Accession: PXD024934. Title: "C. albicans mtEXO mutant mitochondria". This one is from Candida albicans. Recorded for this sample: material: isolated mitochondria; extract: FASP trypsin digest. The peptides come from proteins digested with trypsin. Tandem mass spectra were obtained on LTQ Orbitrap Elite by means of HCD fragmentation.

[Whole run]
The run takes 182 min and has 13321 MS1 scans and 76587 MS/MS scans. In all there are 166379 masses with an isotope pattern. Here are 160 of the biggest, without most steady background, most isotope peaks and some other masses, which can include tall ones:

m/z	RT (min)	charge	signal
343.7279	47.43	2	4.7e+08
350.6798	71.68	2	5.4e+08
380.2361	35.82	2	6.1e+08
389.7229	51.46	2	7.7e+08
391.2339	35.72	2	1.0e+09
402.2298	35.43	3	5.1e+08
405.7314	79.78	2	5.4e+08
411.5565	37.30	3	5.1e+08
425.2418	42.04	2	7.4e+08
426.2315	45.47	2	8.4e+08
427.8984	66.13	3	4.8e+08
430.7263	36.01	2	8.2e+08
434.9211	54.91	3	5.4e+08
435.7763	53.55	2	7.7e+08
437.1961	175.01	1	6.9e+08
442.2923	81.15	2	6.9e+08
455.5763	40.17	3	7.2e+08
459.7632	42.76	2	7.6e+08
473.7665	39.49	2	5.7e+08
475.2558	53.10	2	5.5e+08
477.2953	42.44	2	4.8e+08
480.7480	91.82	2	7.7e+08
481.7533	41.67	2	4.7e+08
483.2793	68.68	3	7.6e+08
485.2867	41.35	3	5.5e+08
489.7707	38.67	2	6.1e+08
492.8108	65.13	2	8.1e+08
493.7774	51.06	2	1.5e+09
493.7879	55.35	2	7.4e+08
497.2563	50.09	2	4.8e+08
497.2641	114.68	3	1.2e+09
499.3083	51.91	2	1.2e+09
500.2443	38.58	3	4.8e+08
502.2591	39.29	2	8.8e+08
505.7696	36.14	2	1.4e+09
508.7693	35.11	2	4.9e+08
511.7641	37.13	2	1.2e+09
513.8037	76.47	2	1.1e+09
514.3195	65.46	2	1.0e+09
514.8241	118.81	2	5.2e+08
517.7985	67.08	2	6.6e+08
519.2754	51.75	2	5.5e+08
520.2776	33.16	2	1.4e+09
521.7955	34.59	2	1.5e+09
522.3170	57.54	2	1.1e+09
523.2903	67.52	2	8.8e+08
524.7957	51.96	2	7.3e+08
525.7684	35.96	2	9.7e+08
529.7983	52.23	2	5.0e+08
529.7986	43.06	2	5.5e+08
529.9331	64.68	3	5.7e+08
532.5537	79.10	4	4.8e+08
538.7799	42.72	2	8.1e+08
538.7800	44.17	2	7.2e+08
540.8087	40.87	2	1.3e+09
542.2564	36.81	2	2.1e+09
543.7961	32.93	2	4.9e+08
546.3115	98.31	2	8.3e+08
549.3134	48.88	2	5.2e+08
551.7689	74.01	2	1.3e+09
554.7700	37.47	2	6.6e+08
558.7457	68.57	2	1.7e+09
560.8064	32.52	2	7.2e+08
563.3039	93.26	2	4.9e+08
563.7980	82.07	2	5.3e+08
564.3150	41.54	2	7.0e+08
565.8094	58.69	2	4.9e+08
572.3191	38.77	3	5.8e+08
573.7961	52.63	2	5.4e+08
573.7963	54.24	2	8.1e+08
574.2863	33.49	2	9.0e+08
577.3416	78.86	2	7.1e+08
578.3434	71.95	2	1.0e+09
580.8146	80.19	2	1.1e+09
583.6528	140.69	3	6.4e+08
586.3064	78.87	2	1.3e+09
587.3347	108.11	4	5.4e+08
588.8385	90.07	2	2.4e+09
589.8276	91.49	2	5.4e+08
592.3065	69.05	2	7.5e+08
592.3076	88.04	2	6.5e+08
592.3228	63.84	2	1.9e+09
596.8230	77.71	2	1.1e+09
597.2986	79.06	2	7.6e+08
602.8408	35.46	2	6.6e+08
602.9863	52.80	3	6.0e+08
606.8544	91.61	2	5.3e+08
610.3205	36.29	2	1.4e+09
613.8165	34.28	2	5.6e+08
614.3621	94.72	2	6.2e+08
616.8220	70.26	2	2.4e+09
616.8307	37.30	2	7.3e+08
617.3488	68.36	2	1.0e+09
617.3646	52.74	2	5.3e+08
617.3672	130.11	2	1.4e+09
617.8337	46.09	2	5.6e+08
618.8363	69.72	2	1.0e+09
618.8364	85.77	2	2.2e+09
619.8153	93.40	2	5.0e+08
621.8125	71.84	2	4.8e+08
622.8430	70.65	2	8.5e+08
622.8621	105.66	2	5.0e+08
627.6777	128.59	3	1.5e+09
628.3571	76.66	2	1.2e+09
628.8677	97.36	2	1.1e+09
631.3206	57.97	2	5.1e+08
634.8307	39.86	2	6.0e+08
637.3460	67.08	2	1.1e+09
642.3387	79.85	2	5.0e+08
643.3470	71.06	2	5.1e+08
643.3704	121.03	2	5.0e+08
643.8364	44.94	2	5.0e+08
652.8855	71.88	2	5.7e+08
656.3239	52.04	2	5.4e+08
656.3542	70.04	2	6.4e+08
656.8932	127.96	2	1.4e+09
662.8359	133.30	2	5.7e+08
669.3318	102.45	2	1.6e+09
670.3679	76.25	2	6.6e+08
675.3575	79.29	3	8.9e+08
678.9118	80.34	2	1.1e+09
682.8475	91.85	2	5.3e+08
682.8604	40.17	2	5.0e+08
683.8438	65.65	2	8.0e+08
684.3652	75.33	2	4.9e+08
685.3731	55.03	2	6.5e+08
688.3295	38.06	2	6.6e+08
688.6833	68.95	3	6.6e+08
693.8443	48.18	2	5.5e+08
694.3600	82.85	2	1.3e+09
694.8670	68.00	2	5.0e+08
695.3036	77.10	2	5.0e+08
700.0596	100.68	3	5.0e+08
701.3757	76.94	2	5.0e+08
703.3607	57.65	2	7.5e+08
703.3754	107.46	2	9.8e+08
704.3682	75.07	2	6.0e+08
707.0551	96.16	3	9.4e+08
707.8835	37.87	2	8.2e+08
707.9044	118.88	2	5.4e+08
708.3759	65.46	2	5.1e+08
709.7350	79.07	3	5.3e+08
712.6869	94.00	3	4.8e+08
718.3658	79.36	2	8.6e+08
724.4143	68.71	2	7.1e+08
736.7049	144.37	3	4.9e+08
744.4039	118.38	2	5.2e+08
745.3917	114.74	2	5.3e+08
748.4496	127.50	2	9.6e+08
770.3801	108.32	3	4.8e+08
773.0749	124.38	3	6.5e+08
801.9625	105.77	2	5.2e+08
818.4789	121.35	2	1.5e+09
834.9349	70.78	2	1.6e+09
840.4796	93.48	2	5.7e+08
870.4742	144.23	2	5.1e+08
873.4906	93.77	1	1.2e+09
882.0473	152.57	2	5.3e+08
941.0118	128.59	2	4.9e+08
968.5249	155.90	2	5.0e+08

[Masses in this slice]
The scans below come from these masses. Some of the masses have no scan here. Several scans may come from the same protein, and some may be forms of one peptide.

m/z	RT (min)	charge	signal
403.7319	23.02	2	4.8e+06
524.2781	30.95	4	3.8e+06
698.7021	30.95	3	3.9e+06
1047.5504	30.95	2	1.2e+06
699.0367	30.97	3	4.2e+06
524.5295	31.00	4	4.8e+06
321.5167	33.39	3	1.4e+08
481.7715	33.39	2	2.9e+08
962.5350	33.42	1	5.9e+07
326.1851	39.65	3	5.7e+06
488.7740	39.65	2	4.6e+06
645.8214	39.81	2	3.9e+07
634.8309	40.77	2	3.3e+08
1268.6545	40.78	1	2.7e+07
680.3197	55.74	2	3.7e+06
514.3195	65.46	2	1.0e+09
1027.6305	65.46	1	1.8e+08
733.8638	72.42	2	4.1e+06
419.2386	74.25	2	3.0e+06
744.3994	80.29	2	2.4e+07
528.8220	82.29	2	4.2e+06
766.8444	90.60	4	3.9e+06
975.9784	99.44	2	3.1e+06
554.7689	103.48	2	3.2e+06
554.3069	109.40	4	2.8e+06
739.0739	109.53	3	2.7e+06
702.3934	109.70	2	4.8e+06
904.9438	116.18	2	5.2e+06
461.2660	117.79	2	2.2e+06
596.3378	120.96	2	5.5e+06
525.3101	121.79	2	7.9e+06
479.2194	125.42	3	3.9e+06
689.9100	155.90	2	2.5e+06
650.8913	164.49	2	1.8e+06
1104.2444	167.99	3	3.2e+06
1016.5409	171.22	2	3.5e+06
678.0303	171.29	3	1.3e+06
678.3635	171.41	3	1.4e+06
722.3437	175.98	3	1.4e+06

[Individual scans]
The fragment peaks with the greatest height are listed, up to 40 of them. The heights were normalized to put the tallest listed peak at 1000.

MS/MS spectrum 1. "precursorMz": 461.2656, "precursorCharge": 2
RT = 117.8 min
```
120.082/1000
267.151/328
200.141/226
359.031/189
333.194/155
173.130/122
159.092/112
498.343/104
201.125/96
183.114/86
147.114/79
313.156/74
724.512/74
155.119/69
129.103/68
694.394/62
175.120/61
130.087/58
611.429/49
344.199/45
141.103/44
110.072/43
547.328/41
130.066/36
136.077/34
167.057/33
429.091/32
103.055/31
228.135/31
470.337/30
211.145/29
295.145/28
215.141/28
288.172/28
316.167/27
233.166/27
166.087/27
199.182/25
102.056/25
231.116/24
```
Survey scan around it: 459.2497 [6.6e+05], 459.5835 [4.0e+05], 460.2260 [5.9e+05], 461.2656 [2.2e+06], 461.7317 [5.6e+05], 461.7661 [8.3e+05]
Possible identities:
1) NLFTIWK 98%
Protein: Exocyst complex component Sec8 (SEC8, A0A1D8PPF9)
Peak assignments: 120.082 is F immonium; 129.103 is y1-H2O; 130.087 is y1-NH3; 147.114 is y1; 159.092 is W immonium; 200.141 is a2; 215.141 is TI internal; 228.135 is b2; 316.167 is y2-NH3; 333.194 is y2; 547.328 is y4; 694.394 is y5

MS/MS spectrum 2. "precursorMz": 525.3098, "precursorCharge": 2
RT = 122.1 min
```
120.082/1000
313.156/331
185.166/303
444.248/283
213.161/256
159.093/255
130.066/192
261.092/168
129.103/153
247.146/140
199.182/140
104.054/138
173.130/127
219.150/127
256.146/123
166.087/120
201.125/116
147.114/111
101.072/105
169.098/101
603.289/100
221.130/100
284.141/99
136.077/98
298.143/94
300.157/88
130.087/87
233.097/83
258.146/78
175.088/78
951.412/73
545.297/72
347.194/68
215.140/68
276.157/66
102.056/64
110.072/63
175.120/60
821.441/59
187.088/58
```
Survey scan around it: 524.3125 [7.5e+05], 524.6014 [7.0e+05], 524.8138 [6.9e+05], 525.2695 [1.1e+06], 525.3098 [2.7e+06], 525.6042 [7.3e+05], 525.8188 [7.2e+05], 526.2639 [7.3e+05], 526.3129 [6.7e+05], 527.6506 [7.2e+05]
Possible identities:
1) LLFDVLEAK picked at isotope +2 45%
2) other 55%
Protein: DNA polymerase phi family protein (FOB64_001872, A0A8H6C0F0), if the peptide is right
Peak assignments: 102.056 is E immonium; 120.082 is F immonium; 129.103 is y1-H2O; 130.087 is y1-NH3; 147.114 is y1; 199.182 is a2; 201.125 is y2-NH3; 347.194 is y3; 821.441 is y7

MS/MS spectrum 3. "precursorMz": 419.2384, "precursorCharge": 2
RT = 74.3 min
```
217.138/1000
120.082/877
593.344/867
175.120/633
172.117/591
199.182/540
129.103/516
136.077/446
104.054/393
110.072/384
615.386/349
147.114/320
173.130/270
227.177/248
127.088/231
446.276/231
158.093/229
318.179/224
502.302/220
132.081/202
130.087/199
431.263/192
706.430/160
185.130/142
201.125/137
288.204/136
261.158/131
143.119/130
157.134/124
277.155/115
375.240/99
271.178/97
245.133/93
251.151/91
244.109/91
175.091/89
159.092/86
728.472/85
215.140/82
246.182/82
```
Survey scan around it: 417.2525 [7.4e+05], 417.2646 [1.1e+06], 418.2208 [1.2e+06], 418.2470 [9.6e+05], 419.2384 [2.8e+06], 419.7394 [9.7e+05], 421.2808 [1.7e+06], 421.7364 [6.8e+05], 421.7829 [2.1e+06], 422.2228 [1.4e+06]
Possible identities:
1) MIFASIR 99%
Protein: Uncharacterized protein (CAALFM_C208060WA, A0A1D8PI67)
Peak assignments: 104.054 is M immonium; 120.082 is F immonium; 158.093 is y1-NH3; 173.130 is SI-CO internal; 175.120 is y1; 201.125 is SI internal; 217.138 is a2; 245.133 is b2; 271.178 is y2-NH3; 288.204 is y2; 375.240 is y3; 446.276 is y4; 593.344 is y5; 706.430 is y6

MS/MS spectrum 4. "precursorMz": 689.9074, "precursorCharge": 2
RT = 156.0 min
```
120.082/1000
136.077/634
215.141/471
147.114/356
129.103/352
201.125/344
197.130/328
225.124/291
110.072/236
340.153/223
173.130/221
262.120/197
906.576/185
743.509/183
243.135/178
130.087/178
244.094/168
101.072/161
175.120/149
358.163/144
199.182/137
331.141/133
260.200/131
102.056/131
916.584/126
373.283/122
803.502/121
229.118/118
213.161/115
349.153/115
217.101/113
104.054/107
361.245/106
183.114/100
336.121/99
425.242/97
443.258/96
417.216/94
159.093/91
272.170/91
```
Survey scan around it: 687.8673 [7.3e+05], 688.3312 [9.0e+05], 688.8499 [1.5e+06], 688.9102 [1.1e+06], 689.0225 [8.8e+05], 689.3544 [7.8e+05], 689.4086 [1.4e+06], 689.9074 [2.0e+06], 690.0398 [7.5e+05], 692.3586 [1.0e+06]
Possible identities:
1) FNSILSEIITLK picked at isotope +1 99%
Protein: DNA polymerase phi family protein (FOB64_001872, A0A8H6C0F0)
Peak assignments: 102.056 is E immonium; 120.082 is F immonium; 129.103 is y1-H2O; 130.087 is y1-NH3; 147.114 is y1; 260.200 is y2; 262.120 is b2; 331.141 is b3-H2O; 349.153 is b3; 361.245 is y3; 803.502 is y7; 916.584 is y8

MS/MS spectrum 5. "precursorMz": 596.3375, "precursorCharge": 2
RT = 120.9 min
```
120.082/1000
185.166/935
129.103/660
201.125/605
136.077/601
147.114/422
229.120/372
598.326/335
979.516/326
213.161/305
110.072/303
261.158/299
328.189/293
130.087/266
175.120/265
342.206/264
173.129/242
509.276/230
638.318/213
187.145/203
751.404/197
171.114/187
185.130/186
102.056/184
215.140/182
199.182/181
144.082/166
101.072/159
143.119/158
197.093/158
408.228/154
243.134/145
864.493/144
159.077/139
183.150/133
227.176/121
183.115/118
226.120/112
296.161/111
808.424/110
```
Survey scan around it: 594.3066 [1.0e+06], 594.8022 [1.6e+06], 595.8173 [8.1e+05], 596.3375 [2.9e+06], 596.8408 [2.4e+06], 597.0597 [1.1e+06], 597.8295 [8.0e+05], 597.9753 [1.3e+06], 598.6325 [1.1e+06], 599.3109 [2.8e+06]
Possible identities:
1) VLDLLETFNK 99%
Protein: DNA polymerase phi family protein (FOB64_001872, A0A8H6C0F0)
Peak assignments: 102.056 is E immonium; 120.082 is F immonium; 129.103 is y1-H2O; 130.087 is y1-NH3; 147.114 is y1; 185.166 is a2; 199.182 is LL-CO internal; 201.125 is LD-CO internal; 213.161 is b2; 215.140 is LE-CO internal; 227.176 is LL internal; 229.120 is LD internal; 243.134 is LE internal; 261.158 is y2; 328.189 is b3; 342.206 is LDL internal; 408.228 is y3; 509.276 is y4; 638.318 is y5; 751.404 is y6; 864.493 is y7; 979.516 is y8

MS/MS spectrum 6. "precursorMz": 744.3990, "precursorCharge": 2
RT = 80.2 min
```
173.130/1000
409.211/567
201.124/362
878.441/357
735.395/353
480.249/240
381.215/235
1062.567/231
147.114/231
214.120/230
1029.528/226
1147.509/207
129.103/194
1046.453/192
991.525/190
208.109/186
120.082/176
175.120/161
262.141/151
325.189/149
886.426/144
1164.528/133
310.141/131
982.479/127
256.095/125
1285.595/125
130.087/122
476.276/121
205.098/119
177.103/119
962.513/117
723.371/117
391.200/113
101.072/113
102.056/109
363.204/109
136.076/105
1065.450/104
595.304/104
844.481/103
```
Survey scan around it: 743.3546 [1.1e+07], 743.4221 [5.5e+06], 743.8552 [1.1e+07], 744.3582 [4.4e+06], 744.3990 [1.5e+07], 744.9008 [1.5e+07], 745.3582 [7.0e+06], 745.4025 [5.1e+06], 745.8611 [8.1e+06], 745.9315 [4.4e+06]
Possible identities:
1) QPTVAIGAQNVFDK 90%
Protein: Triosephosphate isomerase (TPI1, Q9P940)
Peak assignments: 101.072 is a1; 120.082 is F immonium; 129.103 is y1-H2O; 130.087 is y1-NH3; 147.114 is y1; 173.130 is TV-CO internal; 201.124 is TV internal; 208.109 is b2-H2O; 214.120 is NV internal; 262.141 is y2; 310.141 is b3-NH3; 391.200 is y3-H2O; 409.211 is y3; 480.249 is b5-NH3; 735.395 is p-H2O^2+; 878.441 is y8; 962.513 is b10-H2O; 991.525 is y9; 1062.567 is y10

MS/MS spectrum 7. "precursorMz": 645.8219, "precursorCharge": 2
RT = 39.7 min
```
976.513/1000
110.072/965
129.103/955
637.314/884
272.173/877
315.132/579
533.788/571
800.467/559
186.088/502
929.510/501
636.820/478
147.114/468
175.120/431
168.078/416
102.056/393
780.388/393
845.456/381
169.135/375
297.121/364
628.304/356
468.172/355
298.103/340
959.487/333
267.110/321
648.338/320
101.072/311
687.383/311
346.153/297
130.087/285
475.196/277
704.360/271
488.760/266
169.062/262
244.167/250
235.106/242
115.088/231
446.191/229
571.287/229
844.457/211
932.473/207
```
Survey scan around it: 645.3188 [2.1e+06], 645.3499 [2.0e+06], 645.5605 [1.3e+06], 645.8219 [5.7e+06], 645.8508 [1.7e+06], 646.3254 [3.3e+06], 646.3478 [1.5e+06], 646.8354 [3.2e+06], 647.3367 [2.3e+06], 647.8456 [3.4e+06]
Possible identities:
1) QGEPVALKPTDN + a sodium ion in place of a proton (+21.982 Da) (site open) 40%
2) other 60%
Protein: DNA polymerase phi family protein (FOB64_001872, A0A8H6C0F0), if the peptide is right
Peak assignments: 101.072 is a1; 102.056 is E immonium; 168.078 is b2-H2O; 169.062 is b2-NH3; 186.088 is b2; 297.121 is b3-H2O; 298.103 is b3-NH3; 315.132 is b3; 468.172 is y4; 488.760 is y9^2+; 571.287 is b11-NH3^2+; 636.820 is p-H2O^2+; 637.314 is p-NH3^2+; 780.388 is y7; 959.487 is y9-NH3; 976.513 is y9

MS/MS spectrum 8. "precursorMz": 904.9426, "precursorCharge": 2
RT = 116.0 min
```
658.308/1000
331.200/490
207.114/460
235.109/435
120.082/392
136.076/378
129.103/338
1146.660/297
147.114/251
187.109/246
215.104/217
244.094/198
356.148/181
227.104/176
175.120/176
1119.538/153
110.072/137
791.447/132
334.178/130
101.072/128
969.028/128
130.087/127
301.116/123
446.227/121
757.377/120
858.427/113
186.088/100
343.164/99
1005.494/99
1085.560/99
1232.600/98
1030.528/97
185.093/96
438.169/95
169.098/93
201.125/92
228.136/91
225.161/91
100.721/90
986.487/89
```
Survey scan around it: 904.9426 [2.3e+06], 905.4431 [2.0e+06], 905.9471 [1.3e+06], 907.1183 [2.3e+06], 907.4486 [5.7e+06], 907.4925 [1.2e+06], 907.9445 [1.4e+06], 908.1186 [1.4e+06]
Possible identities:
1) SFVDQINFTVPDDPSK 99%
Protein: Actin cytoskeleton-regulatory complex protein PAN1 (PAN1, Q5AHB1)
Peak assignments: 101.072 is Q immonium; 120.082 is F immonium; 129.103 is y1-H2O; 130.087 is y1-NH3; 147.114 is y1; 185.093 is PS internal; 187.109 is VD-CO internal; 201.125 is TV internal; 207.114 is a2; 215.104 is VD internal; 228.136 is IN internal; 235.109 is b2; 244.094 is DQ internal; 331.200 is y3; 334.178 is b3; 343.164 is VDQ internal; 446.227 is y4; 658.308 is y6; 757.377 is y7; 858.427 is y8; 1005.494 is y9; 1119.538 is y10

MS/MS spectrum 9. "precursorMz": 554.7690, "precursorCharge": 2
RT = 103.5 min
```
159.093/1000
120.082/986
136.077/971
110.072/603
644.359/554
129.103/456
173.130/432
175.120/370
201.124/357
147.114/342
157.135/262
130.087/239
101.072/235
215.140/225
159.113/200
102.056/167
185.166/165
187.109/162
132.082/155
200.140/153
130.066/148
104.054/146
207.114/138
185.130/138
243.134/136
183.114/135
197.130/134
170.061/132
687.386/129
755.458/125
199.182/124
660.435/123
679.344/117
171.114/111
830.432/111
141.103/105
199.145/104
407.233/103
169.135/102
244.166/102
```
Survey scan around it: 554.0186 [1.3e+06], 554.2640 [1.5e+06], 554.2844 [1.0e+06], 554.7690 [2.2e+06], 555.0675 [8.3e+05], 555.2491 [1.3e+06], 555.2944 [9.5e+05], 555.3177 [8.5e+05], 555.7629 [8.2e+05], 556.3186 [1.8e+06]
Possible identities:
1) YDWPQMLR 90%
Protein: Exocyst complex component Sec8 (SEC8, A0A1D8PPF9)
Peak assignments: 101.072 is Q immonium; 104.054 is M immonium; 136.077 is Y immonium; 159.093 is W immonium; 175.120 is y1; 644.359 is y5; 830.432 is y6

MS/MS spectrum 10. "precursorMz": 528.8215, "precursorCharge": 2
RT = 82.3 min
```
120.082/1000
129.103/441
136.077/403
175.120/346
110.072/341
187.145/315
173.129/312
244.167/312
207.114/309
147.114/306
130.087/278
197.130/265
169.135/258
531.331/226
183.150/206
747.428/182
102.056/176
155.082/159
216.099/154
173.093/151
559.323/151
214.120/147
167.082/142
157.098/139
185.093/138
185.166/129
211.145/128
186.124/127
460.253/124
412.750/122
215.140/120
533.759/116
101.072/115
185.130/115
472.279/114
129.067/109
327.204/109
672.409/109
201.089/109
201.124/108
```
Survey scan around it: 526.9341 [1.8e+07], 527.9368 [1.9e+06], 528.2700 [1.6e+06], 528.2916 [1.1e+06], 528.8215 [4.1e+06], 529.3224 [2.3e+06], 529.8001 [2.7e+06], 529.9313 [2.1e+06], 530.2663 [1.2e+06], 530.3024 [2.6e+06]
Possible identities:
1) IPVLTEISGK 90%
Protein: Exocyst complex component Sec8 (SEC8, A0A1D8PPF9)
Peak assignments: 102.056 is E immonium; 129.103 is y1-H2O; 130.087 is y1-NH3; 147.114 is y1; 183.150 is a2; 186.124 is y2-H2O; 211.145 is b2; 472.279 is y9^2+; 747.428 is y7

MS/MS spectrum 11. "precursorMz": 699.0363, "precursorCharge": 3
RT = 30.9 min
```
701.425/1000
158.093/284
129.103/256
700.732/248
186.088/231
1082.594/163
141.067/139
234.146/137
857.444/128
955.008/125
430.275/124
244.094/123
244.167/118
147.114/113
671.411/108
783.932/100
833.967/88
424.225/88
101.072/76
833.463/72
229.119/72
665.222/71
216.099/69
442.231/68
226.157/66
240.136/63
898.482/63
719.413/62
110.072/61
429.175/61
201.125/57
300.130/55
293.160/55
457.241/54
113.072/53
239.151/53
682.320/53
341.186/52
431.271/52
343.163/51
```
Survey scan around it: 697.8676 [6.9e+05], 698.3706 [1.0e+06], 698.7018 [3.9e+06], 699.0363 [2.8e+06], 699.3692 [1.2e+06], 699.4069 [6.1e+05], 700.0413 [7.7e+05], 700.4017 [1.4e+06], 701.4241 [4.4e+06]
Possible identities:
1) NANEVEVQKPKPDSQPVSK picked at isotope +1 99%
Protein: Actin cytoskeleton-regulatory complex protein PAN1 (PAN1, Q5AHB1)
Peak assignments: 101.072 is Q immonium; 129.103 is y1-H2O; 147.114 is y1; 158.093 is a2; 186.088 is b2; 234.146 is y2; 300.130 is b3; 341.186 is KPD internal; 343.163 is NEV internal; 429.175 is b4; 430.275 is y4; 719.413 is y13^2+; 783.932 is y14^2+; 833.463 is y15^2+; 833.967 is y15^2+ M+1; 857.444 is y8; 955.008 is y17^2+; 1082.594 is y10

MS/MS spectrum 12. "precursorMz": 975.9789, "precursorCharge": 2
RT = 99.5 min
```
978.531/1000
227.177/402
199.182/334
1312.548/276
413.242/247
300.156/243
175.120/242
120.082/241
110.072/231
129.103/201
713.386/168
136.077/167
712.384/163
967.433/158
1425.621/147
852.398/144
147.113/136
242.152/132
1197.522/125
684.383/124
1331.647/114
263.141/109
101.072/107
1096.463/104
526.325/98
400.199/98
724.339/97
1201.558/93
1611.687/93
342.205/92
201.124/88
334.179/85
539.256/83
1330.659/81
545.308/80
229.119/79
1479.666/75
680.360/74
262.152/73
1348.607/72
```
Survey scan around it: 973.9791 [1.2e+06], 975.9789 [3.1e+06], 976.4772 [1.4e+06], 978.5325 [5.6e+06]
Possible identities:
1) ILLDALDTEDQANNYSR 99%
Protein: Actin cytoskeleton-regulatory complex protein PAN1 (PAN1, Q5AHB1)
Peak assignments: 101.072 is Q immonium; 136.077 is Y immonium; 175.120 is y1; 199.182 is a2; 227.177 is b2; 262.152 is y2; 300.156 is LDA internal; 342.205 is LLD internal; 413.242 is LLDA internal; 526.325 is b5; 539.256 is y4; 724.339 is y6; 852.398 is y7; 967.433 is y8; 1096.463 is y9; 1197.522 is y10; 1312.548 is y11; 1425.621 is y12; 1611.687 is y14

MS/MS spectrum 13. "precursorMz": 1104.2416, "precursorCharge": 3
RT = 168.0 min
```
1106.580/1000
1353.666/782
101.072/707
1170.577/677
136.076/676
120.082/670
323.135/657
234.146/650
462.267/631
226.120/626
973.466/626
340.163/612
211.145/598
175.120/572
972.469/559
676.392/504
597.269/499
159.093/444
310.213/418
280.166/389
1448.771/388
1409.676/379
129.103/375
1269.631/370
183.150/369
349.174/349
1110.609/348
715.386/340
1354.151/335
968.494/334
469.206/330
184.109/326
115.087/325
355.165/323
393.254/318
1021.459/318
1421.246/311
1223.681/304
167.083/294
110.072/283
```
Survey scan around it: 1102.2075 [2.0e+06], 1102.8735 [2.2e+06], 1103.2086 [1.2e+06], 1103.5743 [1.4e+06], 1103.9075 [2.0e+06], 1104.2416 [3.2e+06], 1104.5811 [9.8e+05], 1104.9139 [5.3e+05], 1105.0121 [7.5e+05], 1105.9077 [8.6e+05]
Possible identities:
1) NPQEGAIAWQNIIHSSNPQLTSFVTLLDSK picked at isotope +2 40%
2) NPQEGAIAWQN(+0.98)IIHSSNPQLTSFVTLLDSK picked at isotope +1 20%
3) NPQEGAIAWQNIIHSSN(+0.98)PQLTSFVTLLDSK picked at isotope +1 15%
4) NPQEGAIAWQNIIHSSNPQ(+0.98)LTSFVTLLDSK picked at isotope +1 5%
5) other 20%
The 1 Da shift has two readings: isotope or deamidation.
Protein: Exocyst complex component Sec8 (SEC8, A0A1D8PPF9)
Peak assignments (first sequence): 101.072 is Q immonium; 110.072 is H immonium; 120.082 is F immonium; 129.103 is y1-H2O; 159.093 is W immonium; 184.109 is a2; 234.146 is y2; 323.135 is b3-NH3; 340.163 is b3; 349.174 is y3; 355.165 is PQE internal; 469.206 is b4; 597.269 is b6; 676.392 is y6; 1110.609 is y10; 1223.681 is y11

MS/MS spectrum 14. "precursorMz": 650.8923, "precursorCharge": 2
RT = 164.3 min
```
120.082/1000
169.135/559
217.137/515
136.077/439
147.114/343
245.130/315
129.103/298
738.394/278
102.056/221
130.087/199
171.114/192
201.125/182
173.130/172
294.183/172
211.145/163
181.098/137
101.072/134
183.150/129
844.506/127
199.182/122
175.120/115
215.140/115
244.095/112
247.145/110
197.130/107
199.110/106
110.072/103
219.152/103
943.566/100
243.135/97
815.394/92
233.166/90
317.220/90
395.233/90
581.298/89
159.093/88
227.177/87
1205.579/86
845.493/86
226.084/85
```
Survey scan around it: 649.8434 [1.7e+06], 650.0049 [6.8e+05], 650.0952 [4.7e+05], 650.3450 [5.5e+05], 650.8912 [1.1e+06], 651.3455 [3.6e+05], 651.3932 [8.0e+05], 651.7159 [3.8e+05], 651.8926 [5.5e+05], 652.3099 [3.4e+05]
Possible identities:
1) LPFVWDLIVAK 99%
Protein: DNA polymerase phi family protein (FOB64_001872, A0A8H6C0F0)
Peak assignments: 120.082 is F immonium; 129.103 is y1-H2O; 130.087 is y1-NH3; 147.114 is y1; 159.093 is W immonium; 183.150 is a2; 201.125 is y2-NH3; 211.145 is b2; 317.220 is y3; 844.506 is y7; 943.566 is y8

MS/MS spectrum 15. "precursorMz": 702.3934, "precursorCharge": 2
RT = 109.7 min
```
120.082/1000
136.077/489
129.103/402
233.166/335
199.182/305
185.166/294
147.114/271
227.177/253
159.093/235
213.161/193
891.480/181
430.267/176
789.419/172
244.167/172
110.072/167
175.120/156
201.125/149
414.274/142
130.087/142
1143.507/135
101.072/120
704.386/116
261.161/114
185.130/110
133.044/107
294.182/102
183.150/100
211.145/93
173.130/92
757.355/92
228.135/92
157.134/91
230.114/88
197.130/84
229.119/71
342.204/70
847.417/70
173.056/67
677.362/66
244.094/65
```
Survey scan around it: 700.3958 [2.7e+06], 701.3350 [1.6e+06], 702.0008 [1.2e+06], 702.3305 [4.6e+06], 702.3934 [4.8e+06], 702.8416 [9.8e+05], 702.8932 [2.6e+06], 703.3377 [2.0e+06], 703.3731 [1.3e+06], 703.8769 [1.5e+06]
Possible identities:
1) ILANTPFANFAPK 55%
2) other 45%
Protein: Actin cytoskeleton-regulatory complex protein PAN1 (PAN1, Q5AHB1), if the peptide is right
Peak assignments: 120.082 is F immonium; 129.103 is y1-H2O; 130.087 is y1-NH3; 147.114 is y1; 199.182 is a2; 227.177 is b2; 244.167 is y2; 891.480 is y8

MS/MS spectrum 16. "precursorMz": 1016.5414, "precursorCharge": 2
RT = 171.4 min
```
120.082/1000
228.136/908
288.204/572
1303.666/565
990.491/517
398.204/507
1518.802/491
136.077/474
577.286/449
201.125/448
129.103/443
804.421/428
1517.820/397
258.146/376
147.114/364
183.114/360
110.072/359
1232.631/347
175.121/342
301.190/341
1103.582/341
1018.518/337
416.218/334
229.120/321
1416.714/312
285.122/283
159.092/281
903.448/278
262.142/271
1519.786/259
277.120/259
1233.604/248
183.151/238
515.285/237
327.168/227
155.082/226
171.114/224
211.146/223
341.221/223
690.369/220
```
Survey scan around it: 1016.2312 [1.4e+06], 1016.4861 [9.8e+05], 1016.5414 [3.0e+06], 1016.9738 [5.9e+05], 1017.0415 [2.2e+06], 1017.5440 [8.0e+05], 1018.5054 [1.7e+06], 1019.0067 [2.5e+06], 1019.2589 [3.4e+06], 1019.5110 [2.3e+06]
Possible identities:
1) SGLSAVTLAEIWNLSDIDK 99%
Protein: Actin cytoskeleton-regulatory complex protein PAN1 (PAN1, Q5AHB1)
Peak assignments: 129.103 is y1-H2O; 147.114 is y1; 159.092 is W immonium; 258.146 is b3; 262.142 is y2; 327.168 is b4-H2O; 398.204 is b5-H2O; 416.218 is b5; 515.285 is b6; 577.286 is y5; 690.369 is y6; 804.421 is y7; 990.491 is y8; 1103.582 is y9; 1232.631 is y10; 1303.666 is y11

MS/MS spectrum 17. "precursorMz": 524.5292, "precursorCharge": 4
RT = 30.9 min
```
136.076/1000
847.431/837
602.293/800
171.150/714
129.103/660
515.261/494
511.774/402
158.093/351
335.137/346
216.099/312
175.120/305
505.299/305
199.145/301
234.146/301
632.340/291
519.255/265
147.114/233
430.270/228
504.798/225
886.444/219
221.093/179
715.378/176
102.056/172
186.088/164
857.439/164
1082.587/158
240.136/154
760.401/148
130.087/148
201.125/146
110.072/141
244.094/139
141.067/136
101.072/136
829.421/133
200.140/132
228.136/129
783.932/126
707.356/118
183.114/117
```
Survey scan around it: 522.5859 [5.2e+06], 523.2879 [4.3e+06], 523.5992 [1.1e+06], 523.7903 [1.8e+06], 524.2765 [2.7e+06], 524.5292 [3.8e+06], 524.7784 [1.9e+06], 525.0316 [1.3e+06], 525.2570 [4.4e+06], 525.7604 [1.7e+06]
Possible identities:
1) NANEVEVQKPKPDSQPVSK picked at isotope +1 90%
Protein: Actin cytoskeleton-regulatory complex protein PAN1 (PAN1, Q5AHB1)
Peak assignments: 101.072 is Q immonium; 102.056 is E immonium; 129.103 is y1-H2O; 130.087 is y1-NH3; 147.114 is y1; 158.093 is a2; 186.088 is b2; 234.146 is y2; 430.270 is y4; 783.932 is y14^2+; 857.439 is y8; 1082.587 is y10

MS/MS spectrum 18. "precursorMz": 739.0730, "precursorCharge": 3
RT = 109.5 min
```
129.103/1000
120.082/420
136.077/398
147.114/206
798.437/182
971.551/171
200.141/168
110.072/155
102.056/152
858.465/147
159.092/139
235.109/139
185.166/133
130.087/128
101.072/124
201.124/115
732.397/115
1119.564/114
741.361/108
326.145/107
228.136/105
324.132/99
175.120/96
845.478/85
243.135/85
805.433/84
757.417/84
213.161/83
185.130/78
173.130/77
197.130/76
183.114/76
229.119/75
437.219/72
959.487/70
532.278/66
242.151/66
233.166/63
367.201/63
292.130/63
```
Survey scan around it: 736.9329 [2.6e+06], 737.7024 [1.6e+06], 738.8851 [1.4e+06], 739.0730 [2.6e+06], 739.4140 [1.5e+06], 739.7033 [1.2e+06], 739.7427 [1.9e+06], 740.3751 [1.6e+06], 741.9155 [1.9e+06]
Possible identities:
1) VKDSPFVEELVLTGRPNWK picked at isotope +1 60%
2) other 40%
Protein: Transmembrane protein (CAALFM_C113750CA, Q5AKW5), if the peptide is right
Peak assignments: 102.056 is E immonium; 120.082 is F immonium; 129.103 is y1-H2O; 130.087 is y1-NH3; 147.114 is y1; 159.092 is W immonium; 757.417 is y6; 858.465 is y7; 971.551 is y8

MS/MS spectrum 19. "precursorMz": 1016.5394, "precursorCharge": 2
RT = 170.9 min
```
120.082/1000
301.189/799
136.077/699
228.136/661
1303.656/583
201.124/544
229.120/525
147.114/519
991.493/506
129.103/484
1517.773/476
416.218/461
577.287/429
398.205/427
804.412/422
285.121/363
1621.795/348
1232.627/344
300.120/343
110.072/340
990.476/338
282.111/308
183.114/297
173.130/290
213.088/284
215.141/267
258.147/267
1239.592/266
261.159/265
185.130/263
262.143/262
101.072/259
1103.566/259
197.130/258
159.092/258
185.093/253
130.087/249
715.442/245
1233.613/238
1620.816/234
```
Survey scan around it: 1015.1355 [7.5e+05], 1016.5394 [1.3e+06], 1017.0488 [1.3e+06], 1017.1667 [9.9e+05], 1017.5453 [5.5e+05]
The same precursor as scan 16. Shared peaks include scan 16's y1, y2, y5, y7, y8, y9, y10 and y11.
Possible identities:
1) SGLSAVTLAEIWNLSDIDK 99%
Protein: Actin cytoskeleton-regulatory complex protein PAN1 (PAN1, Q5AHB1)
Peak assignments: 129.103 is y1-H2O; 130.087 is y1-NH3; 147.114 is y1; 159.092 is W immonium; 258.147 is b3; 262.143 is y2; 398.205 is b5-H2O; 416.218 is b5; 577.287 is y5; 804.412 is y7; 990.476 is y8; 1103.566 is y9; 1232.627 is y10; 1303.656 is y11; 1517.773 is y13

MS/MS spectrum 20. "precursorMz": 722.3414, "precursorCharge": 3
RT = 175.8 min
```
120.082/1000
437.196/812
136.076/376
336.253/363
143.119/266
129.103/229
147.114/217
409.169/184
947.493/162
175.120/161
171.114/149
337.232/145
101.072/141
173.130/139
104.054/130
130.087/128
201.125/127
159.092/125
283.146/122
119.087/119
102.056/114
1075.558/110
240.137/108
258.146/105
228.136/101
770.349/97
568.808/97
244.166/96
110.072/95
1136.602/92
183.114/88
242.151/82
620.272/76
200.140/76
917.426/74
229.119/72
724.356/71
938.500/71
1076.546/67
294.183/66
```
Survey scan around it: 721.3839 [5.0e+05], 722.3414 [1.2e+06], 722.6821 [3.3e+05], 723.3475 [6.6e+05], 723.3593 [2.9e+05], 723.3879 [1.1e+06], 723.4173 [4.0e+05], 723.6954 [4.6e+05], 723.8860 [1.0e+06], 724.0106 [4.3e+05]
Possible identities: unassigned

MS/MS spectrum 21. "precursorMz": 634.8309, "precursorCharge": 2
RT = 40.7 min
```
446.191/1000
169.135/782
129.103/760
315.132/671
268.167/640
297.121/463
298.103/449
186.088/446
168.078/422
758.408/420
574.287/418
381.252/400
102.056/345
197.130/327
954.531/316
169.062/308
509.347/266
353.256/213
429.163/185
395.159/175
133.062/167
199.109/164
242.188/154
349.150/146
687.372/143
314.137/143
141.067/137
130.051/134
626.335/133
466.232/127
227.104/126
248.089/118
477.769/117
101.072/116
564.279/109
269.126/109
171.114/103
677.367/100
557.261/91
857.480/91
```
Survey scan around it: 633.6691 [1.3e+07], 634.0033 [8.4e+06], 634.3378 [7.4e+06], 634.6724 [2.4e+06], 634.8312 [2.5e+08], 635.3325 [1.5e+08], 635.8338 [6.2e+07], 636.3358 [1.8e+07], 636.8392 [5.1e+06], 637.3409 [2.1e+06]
Possible identities:
1) QGEPVALKPTDN 99%
Protein: DNA polymerase phi family protein (FOB64_001872, A0A8H6C0F0)
Peak assignments: 101.072 is a1; 102.056 is E immonium; 133.062 is y1; 168.078 is b2-H2O; 169.062 is b2-NH3; 169.135 is PV-CO internal; 171.114 is VA internal; 186.088 is b2; 197.130 is PV internal; 199.109 is PT internal; 227.104 is EP internal; 242.188 is LK internal; 248.089 is y2; 268.167 is PVA internal; 297.121 is b3-H2O; 298.103 is b3-NH3; 314.137 is PTD internal; 315.132 is b3; 381.252 is PVAL internal; 395.159 is b4-NH3; 429.163 is y4-NH3; 446.191 is y4; 477.769 is y9^2+; 509.347 is PVALK internal; 557.261 is y5-NH3; 564.279 is b6-H2O; 574.287 is y5; 677.367 is b7-H2O; 687.372 is y6; 758.408 is y7; 857.480 is y8; 954.531 is y9

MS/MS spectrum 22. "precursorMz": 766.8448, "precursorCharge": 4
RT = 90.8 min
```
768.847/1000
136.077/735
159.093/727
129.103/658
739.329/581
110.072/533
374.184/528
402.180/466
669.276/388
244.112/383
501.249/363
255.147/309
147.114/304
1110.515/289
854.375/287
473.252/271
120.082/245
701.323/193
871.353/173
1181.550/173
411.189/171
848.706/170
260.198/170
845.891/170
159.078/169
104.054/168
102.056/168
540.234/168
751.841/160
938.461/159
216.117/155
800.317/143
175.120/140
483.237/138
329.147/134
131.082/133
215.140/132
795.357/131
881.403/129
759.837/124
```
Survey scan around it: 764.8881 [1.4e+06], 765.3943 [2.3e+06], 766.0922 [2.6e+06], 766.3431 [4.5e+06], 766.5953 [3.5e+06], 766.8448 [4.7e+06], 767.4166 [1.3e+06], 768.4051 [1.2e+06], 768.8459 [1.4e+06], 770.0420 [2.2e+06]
Possible identities: unidentified

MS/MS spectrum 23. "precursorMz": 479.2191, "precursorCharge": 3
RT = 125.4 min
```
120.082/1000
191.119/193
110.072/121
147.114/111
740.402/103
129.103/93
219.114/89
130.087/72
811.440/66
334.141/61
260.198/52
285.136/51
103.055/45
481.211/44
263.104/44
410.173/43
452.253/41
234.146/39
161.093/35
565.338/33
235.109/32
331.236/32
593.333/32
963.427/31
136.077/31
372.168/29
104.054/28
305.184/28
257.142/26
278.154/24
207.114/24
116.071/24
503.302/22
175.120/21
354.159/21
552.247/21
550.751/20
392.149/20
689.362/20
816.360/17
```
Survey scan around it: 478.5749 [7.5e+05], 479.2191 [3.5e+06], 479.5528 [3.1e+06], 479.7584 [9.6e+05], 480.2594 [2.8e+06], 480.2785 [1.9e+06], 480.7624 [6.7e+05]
Possible identities:
1) TSFHFFEDFMK 99%
Protein: Exocyst complex component Sec8 (SEC8, A0A1D8PPF9)
Peak assignments: 104.054 is M immonium; 110.072 is H immonium; 120.082 is F immonium; 129.103 is y1-H2O; 130.087 is y1-NH3; 147.114 is y1; 161.093 is a2; 207.114 is SF-CO internal; 235.109 is SF internal; 257.142 is FH-CO internal; 263.104 is DF internal; 278.154 is y2; 285.136 is FH internal; 354.159 is SFH-H2O internal; 372.168 is SFH internal; 392.149 is FED internal; 550.751 is y8^2+; 816.360 is y6; 963.427 is y7
Likely interfering peptide: FAFDFALK (2+), giving 219.114 is b2; 260.198 is y2; 331.236 is y3; 481.211 is b4; 593.333 is y5; 740.402 is y6; 811.440 is y7

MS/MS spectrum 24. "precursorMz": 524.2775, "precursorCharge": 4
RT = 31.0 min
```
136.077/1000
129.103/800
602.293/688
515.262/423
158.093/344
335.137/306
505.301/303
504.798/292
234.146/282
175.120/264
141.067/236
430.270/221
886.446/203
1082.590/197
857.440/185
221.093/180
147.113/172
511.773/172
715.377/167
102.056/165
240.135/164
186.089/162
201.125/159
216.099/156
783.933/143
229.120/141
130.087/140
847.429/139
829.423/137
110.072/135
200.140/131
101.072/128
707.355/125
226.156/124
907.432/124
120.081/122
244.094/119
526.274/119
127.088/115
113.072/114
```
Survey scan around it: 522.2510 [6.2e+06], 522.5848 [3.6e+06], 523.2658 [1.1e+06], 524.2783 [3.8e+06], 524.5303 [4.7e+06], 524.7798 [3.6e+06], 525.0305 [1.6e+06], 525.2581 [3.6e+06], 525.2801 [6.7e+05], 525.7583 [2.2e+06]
Possible identities:
1) NANEVEVQKPKPDSQPVSK 90%
Protein: Actin cytoskeleton-regulatory complex protein PAN1 (PAN1, Q5AHB1)
Peak assignments: 101.072 is Q immonium; 102.056 is E immonium; 129.103 is y1-H2O; 130.087 is y1-NH3; 147.113 is y1; 158.093 is a2; 186.089 is b2; 234.146 is y2; 430.270 is y4; 783.933 is y14^2+; 857.440 is y8; 1082.590 is y10

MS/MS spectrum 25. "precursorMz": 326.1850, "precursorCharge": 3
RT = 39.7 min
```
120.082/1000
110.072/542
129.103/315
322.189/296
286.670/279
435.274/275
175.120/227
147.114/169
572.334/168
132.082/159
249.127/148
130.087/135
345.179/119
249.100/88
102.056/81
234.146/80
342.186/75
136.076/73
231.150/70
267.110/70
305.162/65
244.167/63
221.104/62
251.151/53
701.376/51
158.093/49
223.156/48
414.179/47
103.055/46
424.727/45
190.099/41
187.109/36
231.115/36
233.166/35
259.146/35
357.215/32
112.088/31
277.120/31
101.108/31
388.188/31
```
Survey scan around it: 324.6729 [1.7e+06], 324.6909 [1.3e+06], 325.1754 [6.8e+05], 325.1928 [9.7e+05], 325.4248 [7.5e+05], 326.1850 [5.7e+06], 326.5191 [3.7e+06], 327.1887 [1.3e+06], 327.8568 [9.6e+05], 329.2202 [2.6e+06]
Possible identities:
1) KFEHLFR 99%
Protein: Actin cytoskeleton-regulatory complex protein PAN1 (PAN1, Q5AHB1)
Peak assignments: 101.108 is a1; 102.056 is E immonium; 110.072 is H immonium; 112.088 is R-NH3 immonium; 120.082 is F immonium; 158.093 is y1-NH3; 175.120 is y1; 223.156 is HL-CO internal; 249.100 is EH-H2O internal; 249.127 is FE-CO internal; 251.151 is HL internal; 259.146 is b2-NH3; 267.110 is EH internal; 277.120 is FE internal; 286.670 is y4^2+; 305.162 is y2-NH3; 322.189 is y2; 342.186 is y5-H2O^2+; 388.188 is b3-NH3; 414.179 is FEH internal; 424.727 is y6^2+; 435.274 is y3; 572.334 is y4; 701.376 is y5

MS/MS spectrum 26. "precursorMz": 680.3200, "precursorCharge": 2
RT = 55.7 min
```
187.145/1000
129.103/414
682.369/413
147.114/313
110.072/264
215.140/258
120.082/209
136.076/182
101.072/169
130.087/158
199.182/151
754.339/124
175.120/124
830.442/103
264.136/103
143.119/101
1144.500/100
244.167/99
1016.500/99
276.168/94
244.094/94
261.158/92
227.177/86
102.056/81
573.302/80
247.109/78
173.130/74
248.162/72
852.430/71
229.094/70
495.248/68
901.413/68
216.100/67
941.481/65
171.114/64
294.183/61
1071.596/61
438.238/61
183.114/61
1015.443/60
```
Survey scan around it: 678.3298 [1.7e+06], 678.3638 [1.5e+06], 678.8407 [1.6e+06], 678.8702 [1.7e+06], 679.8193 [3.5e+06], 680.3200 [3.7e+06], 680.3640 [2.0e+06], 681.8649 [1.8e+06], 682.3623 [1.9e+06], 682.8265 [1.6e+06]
Possible identities:
1) TLENFSNEYNK picked at isotope +1 99%
Protein: Exocyst complex component Sec8 (SEC8, A0A1D8PPF9)
Peak assignments: 102.056 is E immonium; 120.082 is F immonium; 129.103 is y1-H2O; 130.087 is y1-NH3; 136.076 is Y immonium; 147.114 is y1; 187.145 is a2; 215.140 is b2; 216.100 is EN-CO internal; 244.094 is EN internal; 261.158 is y2; 754.339 is y6; 901.413 is y7; 1015.443 is y8; 1144.500 is y9

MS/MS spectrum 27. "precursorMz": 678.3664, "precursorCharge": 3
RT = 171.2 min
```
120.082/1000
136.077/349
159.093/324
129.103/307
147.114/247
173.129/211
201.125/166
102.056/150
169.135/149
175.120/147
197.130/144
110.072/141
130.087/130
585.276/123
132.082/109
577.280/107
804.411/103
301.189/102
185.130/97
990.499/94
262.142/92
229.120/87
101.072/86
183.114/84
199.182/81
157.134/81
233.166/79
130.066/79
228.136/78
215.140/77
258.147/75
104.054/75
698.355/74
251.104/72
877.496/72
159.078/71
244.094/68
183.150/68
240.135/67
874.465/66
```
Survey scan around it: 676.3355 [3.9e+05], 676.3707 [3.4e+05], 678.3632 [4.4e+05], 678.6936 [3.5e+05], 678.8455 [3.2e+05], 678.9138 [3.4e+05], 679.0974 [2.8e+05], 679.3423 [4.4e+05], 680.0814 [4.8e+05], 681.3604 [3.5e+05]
Possible identities:
1) SGLSAVTLAEIWNLSDIDK picked at isotope +1 90%
Protein: Actin cytoskeleton-regulatory complex protein PAN1 (PAN1, Q5AHB1)
Peak assignments: 102.056 is E immonium; 129.103 is y1-H2O; 130.087 is y1-NH3; 147.114 is y1; 159.093 is W immonium; 240.135 is b3-H2O; 258.147 is b3; 262.142 is y2; 804.411 is y7; 990.499 is y8

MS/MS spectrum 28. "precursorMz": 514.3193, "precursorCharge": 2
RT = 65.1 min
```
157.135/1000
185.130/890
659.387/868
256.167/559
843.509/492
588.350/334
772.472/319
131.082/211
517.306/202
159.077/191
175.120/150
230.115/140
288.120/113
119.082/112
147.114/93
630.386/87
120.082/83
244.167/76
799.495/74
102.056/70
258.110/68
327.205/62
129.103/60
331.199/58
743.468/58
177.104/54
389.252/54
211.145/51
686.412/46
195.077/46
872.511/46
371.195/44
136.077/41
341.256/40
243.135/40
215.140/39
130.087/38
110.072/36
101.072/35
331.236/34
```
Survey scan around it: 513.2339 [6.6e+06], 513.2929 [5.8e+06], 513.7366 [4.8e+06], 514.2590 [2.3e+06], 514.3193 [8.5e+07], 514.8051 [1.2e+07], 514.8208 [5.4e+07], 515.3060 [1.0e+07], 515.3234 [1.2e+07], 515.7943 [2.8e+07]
Possible identities:
1) ALAIAAQTLR 99%
Protein: DNA polymerase phi family protein (FOB64_001872, A0A8H6C0F0)
Peak assignments: 101.072 is Q immonium; 157.135 is a2; 175.120 is y1; 185.130 is b2; 215.140 is TL internal; 230.115 is QT internal; 256.167 is b3; 327.205 is AIAA internal; 389.252 is y3; 588.350 is y5; 659.387 is y6; 772.472 is y7; 843.509 is y8

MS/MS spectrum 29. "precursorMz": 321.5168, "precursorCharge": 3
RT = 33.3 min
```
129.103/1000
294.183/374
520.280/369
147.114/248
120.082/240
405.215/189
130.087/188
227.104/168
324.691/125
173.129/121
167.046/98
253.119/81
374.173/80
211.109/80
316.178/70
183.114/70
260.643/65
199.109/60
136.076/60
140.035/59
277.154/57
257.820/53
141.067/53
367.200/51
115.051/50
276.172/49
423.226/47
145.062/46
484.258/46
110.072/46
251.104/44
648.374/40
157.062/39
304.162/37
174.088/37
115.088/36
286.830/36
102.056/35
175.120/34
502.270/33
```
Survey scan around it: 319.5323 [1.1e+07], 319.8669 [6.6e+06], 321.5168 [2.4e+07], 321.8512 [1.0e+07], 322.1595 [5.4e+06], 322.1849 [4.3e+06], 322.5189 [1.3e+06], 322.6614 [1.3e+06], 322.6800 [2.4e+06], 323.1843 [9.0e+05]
Possible identities:
1) NSLKPEFK 99%
Protein: DNA polymerase phi family protein (FOB64_001872, A0A8H6C0F0)
Peak assignments: 102.056 is E immonium; 120.082 is F immonium; 129.103 is y1-H2O; 130.087 is y1-NH3; 147.114 is y1; 174.088 is a2; 199.109 is PE-CO internal; 227.104 is PE internal; 260.643 is y4^2+; 276.172 is y2-H2O; 277.154 is y2-NH3; 294.183 is y2; 316.178 is y5-NH3^2+; 324.691 is y5^2+; 374.173 is PEF internal; 405.215 is y3-H2O; 423.226 is y3; 502.270 is y4-H2O; 520.280 is y4; 648.374 is y5

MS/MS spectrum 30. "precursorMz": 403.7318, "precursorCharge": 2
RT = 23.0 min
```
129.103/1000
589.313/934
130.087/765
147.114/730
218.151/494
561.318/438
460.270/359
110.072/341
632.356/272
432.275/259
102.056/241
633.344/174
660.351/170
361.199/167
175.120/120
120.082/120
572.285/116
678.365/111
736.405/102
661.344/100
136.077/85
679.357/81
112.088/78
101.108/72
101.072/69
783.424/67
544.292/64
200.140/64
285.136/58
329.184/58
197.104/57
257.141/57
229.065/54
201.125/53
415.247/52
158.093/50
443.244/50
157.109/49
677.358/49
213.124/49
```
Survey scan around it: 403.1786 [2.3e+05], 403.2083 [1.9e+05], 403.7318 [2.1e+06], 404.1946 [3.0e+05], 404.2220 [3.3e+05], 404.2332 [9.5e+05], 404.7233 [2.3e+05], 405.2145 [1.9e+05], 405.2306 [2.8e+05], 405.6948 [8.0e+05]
Possible identities:
1) RGFVEAK 99%
Protein: DNA polymerase phi family protein (FOB64_001872, A0A8H6C0F0)
Peak assignments: 101.108 is K immonium; 102.056 is E immonium; 112.088 is R-NH3 immonium; 120.082 is F immonium; 129.103 is y1-H2O; 130.087 is y1-NH3; 147.114 is y1; 197.104 is b2-NH3; 200.140 is y2-H2O; 201.125 is y2-NH3; 218.151 is y2; 329.184 is y3-H2O; 361.199 is b3; 432.275 is a4; 443.244 is b4-NH3; 460.270 is b4; 561.318 is a5; 572.285 is b5-NH3; 589.313 is b5; 632.356 is a6; 660.351 is b6

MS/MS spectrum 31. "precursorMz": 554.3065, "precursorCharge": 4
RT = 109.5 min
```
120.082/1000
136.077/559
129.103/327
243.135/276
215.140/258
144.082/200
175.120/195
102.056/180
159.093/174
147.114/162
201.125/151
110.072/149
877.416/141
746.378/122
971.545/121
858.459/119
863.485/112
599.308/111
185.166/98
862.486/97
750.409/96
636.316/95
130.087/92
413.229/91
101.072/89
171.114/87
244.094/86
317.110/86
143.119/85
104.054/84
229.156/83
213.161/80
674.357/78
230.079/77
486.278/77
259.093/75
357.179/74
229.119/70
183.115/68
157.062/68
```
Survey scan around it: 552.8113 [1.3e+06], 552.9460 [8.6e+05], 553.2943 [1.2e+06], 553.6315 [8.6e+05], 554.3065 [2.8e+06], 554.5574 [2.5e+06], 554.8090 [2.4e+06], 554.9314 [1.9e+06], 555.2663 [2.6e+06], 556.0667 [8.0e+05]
Possible identities:
1) VKDSPFVEELVLTGRPNWK 60%
2) other 40%
Protein: Transmembrane protein (CAALFM_C113750CA, Q5AKW5), if the peptide is right
Peak assignments: 102.056 is E immonium; 120.082 is F immonium; 129.103 is y1-H2O; 130.087 is y1-NH3; 147.114 is y1; 159.093 is W immonium; 486.278 is y8^2+; 674.357 is b6; 858.459 is y7; 971.545 is y8

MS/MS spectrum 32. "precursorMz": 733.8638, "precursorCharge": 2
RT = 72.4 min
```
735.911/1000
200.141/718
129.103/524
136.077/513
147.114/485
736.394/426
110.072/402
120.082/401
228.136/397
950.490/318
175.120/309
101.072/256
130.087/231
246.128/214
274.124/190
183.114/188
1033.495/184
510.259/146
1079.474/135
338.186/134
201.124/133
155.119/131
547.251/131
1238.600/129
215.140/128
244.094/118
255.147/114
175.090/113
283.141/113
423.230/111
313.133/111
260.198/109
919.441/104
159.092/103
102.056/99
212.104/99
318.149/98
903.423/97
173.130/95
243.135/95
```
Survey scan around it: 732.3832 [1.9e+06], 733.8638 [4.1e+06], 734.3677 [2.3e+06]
Possible identities:
1) NLSSNPETIDFTK picked at isotope +1 70%
2) other 30%
Protein: Exocyst complex component Sec8 (SEC8, A0A1D8PPF9), if the peptide is right
Peak assignments: 102.056 is E immonium; 120.082 is F immonium; 129.103 is y1-H2O; 130.087 is y1-NH3; 147.114 is y1; 200.141 is a2; 228.136 is b2; 510.259 is y4; 950.490 is y8; 1238.600 is y11

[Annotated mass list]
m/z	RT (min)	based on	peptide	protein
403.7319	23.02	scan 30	RGFVEAK	DNA polymerase phi family protein (A0A8H6C0F0)
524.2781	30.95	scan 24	NANEVEVQKPKPDSQPVSK	PAN1
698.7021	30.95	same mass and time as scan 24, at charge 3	NANEVEVQKPKPDSQPVSK	PAN1
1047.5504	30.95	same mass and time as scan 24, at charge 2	NANEVEVQKPKPDSQPVSK	PAN1
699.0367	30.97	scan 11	NANEVEVQKPKPDSQPVSK picked at isotope +1	PAN1
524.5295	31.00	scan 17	NANEVEVQKPKPDSQPVSK picked at isotope +1	PAN1
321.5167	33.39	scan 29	NSLKPEFK	DNA polymerase phi family protein (A0A8H6C0F0)
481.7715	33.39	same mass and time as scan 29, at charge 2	NSLKPEFK	DNA polymerase phi family protein (A0A8H6C0F0)
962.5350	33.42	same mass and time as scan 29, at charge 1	NSLKPEFK	DNA polymerase phi family protein (A0A8H6C0F0)
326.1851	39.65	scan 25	KFEHLFR	PAN1
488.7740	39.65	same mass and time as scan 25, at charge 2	KFEHLFR	PAN1
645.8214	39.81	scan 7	QGEPVALKPTDN plus a sodium ion in place of a proton (+21.982 Da), site not determined (only a guess)	DNA polymerase phi family protein (A0A8H6C0F0), if the peptide is right
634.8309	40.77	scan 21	QGEPVALKPTDN	DNA polymerase phi family protein (A0A8H6C0F0)
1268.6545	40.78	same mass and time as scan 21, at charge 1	QGEPVALKPTDN	DNA polymerase phi family protein (A0A8H6C0F0)
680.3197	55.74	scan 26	TLENFSNEYNK picked at isotope +1	SEC8
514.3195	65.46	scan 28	ALAIAAQTLR	DNA polymerase phi family protein (A0A8H6C0F0)
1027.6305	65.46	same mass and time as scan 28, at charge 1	ALAIAAQTLR	DNA polymerase phi family protein (A0A8H6C0F0)
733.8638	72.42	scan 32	NLSSNPETIDFTK picked at isotope +1 (uncertain)	SEC8, if the peptide is right
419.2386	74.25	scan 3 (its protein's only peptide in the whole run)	MIFASIR	Uncharacterized protein (A0A1D8PI67) (rests on one peptide)
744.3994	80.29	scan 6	QPTVAIGAQNVFDK	TPI1
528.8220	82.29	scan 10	IPVLTEISGK	SEC8
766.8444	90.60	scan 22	not assigned	-
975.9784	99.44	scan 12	ILLDALDTEDQANNYSR	PAN1
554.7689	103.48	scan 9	YDWPQMLR	SEC8
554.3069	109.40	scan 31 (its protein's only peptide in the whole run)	VKDSPFVEELVLTGRPNWK (uncertain)	Transmembrane protein (Q5AKW5), if the peptide is right (rests on one peptide)
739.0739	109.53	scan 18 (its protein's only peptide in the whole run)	VKDSPFVEELVLTGRPNWK picked at isotope +1 (uncertain)	Transmembrane protein (Q5AKW5), if the peptide is right (rests on one peptide)
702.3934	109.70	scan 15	ILANTPFANFAPK (uncertain)	PAN1, if the peptide is right
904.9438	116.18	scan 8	SFVDQINFTVPDDPSK	PAN1
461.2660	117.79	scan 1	NLFTIWK	SEC8
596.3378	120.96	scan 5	VLDLLETFNK	DNA polymerase phi family protein (A0A8H6C0F0)
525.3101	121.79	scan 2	LLFDVLEAK picked at isotope +2 (only a guess)	DNA polymerase phi family protein (A0A8H6C0F0), if the peptide is right
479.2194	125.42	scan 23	TSFHFFEDFMK	SEC8
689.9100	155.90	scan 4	FNSILSEIITLK picked at isotope +1	DNA polymerase phi family protein (A0A8H6C0F0)
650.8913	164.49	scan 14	LPFVWDLIVAK	DNA polymerase phi family protein (A0A8H6C0F0)
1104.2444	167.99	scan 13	NPQEGAIAWQNIIHSSNPQLTSFVTLLDSK picked at isotope +2 (uncertain)	SEC8
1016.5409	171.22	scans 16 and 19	SGLSAVTLAEIWNLSDIDK	PAN1
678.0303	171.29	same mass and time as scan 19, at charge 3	SGLSAVTLAEIWNLSDIDK	PAN1
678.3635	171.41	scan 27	SGLSAVTLAEIWNLSDIDK picked at isotope +1	PAN1
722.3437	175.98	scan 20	not assigned	-

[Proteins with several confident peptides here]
- Scans 1, 9, 10, 13, 23 and 26: 6 peptides of Exocyst complex component Sec8 (SEC8, A0A1D8PPF9). These scans cover residues 37-44, 232-261, 468-474, 621-631, 732-742 and 769-778 of its 1107 residues. Scan 32 may belong here too.
- Scans 4, 5, 14, 21, 28, 29 and 30: 7 peptides of DNA polymerase phi family protein (FOB64_001872, A0A8H6C0F0). These scans cover residues 251-261, 526-537, 870-879, 1033-1050, 1056-1062 and 1071-1082 of its 1082 residues. Scans 2 and 7 may belong here too.
- Scans 8, 11, 12, 16, 17, 19, 24, 25 and 27: 5 peptides of Actin cytoskeleton-regulatory complex protein PAN1 (PAN1, Q5AHB1). These scans cover residues 125-131, 153-171, 210-225, 647-663 and 975-993 of its 1396 residues. Scan 15 may belong here too.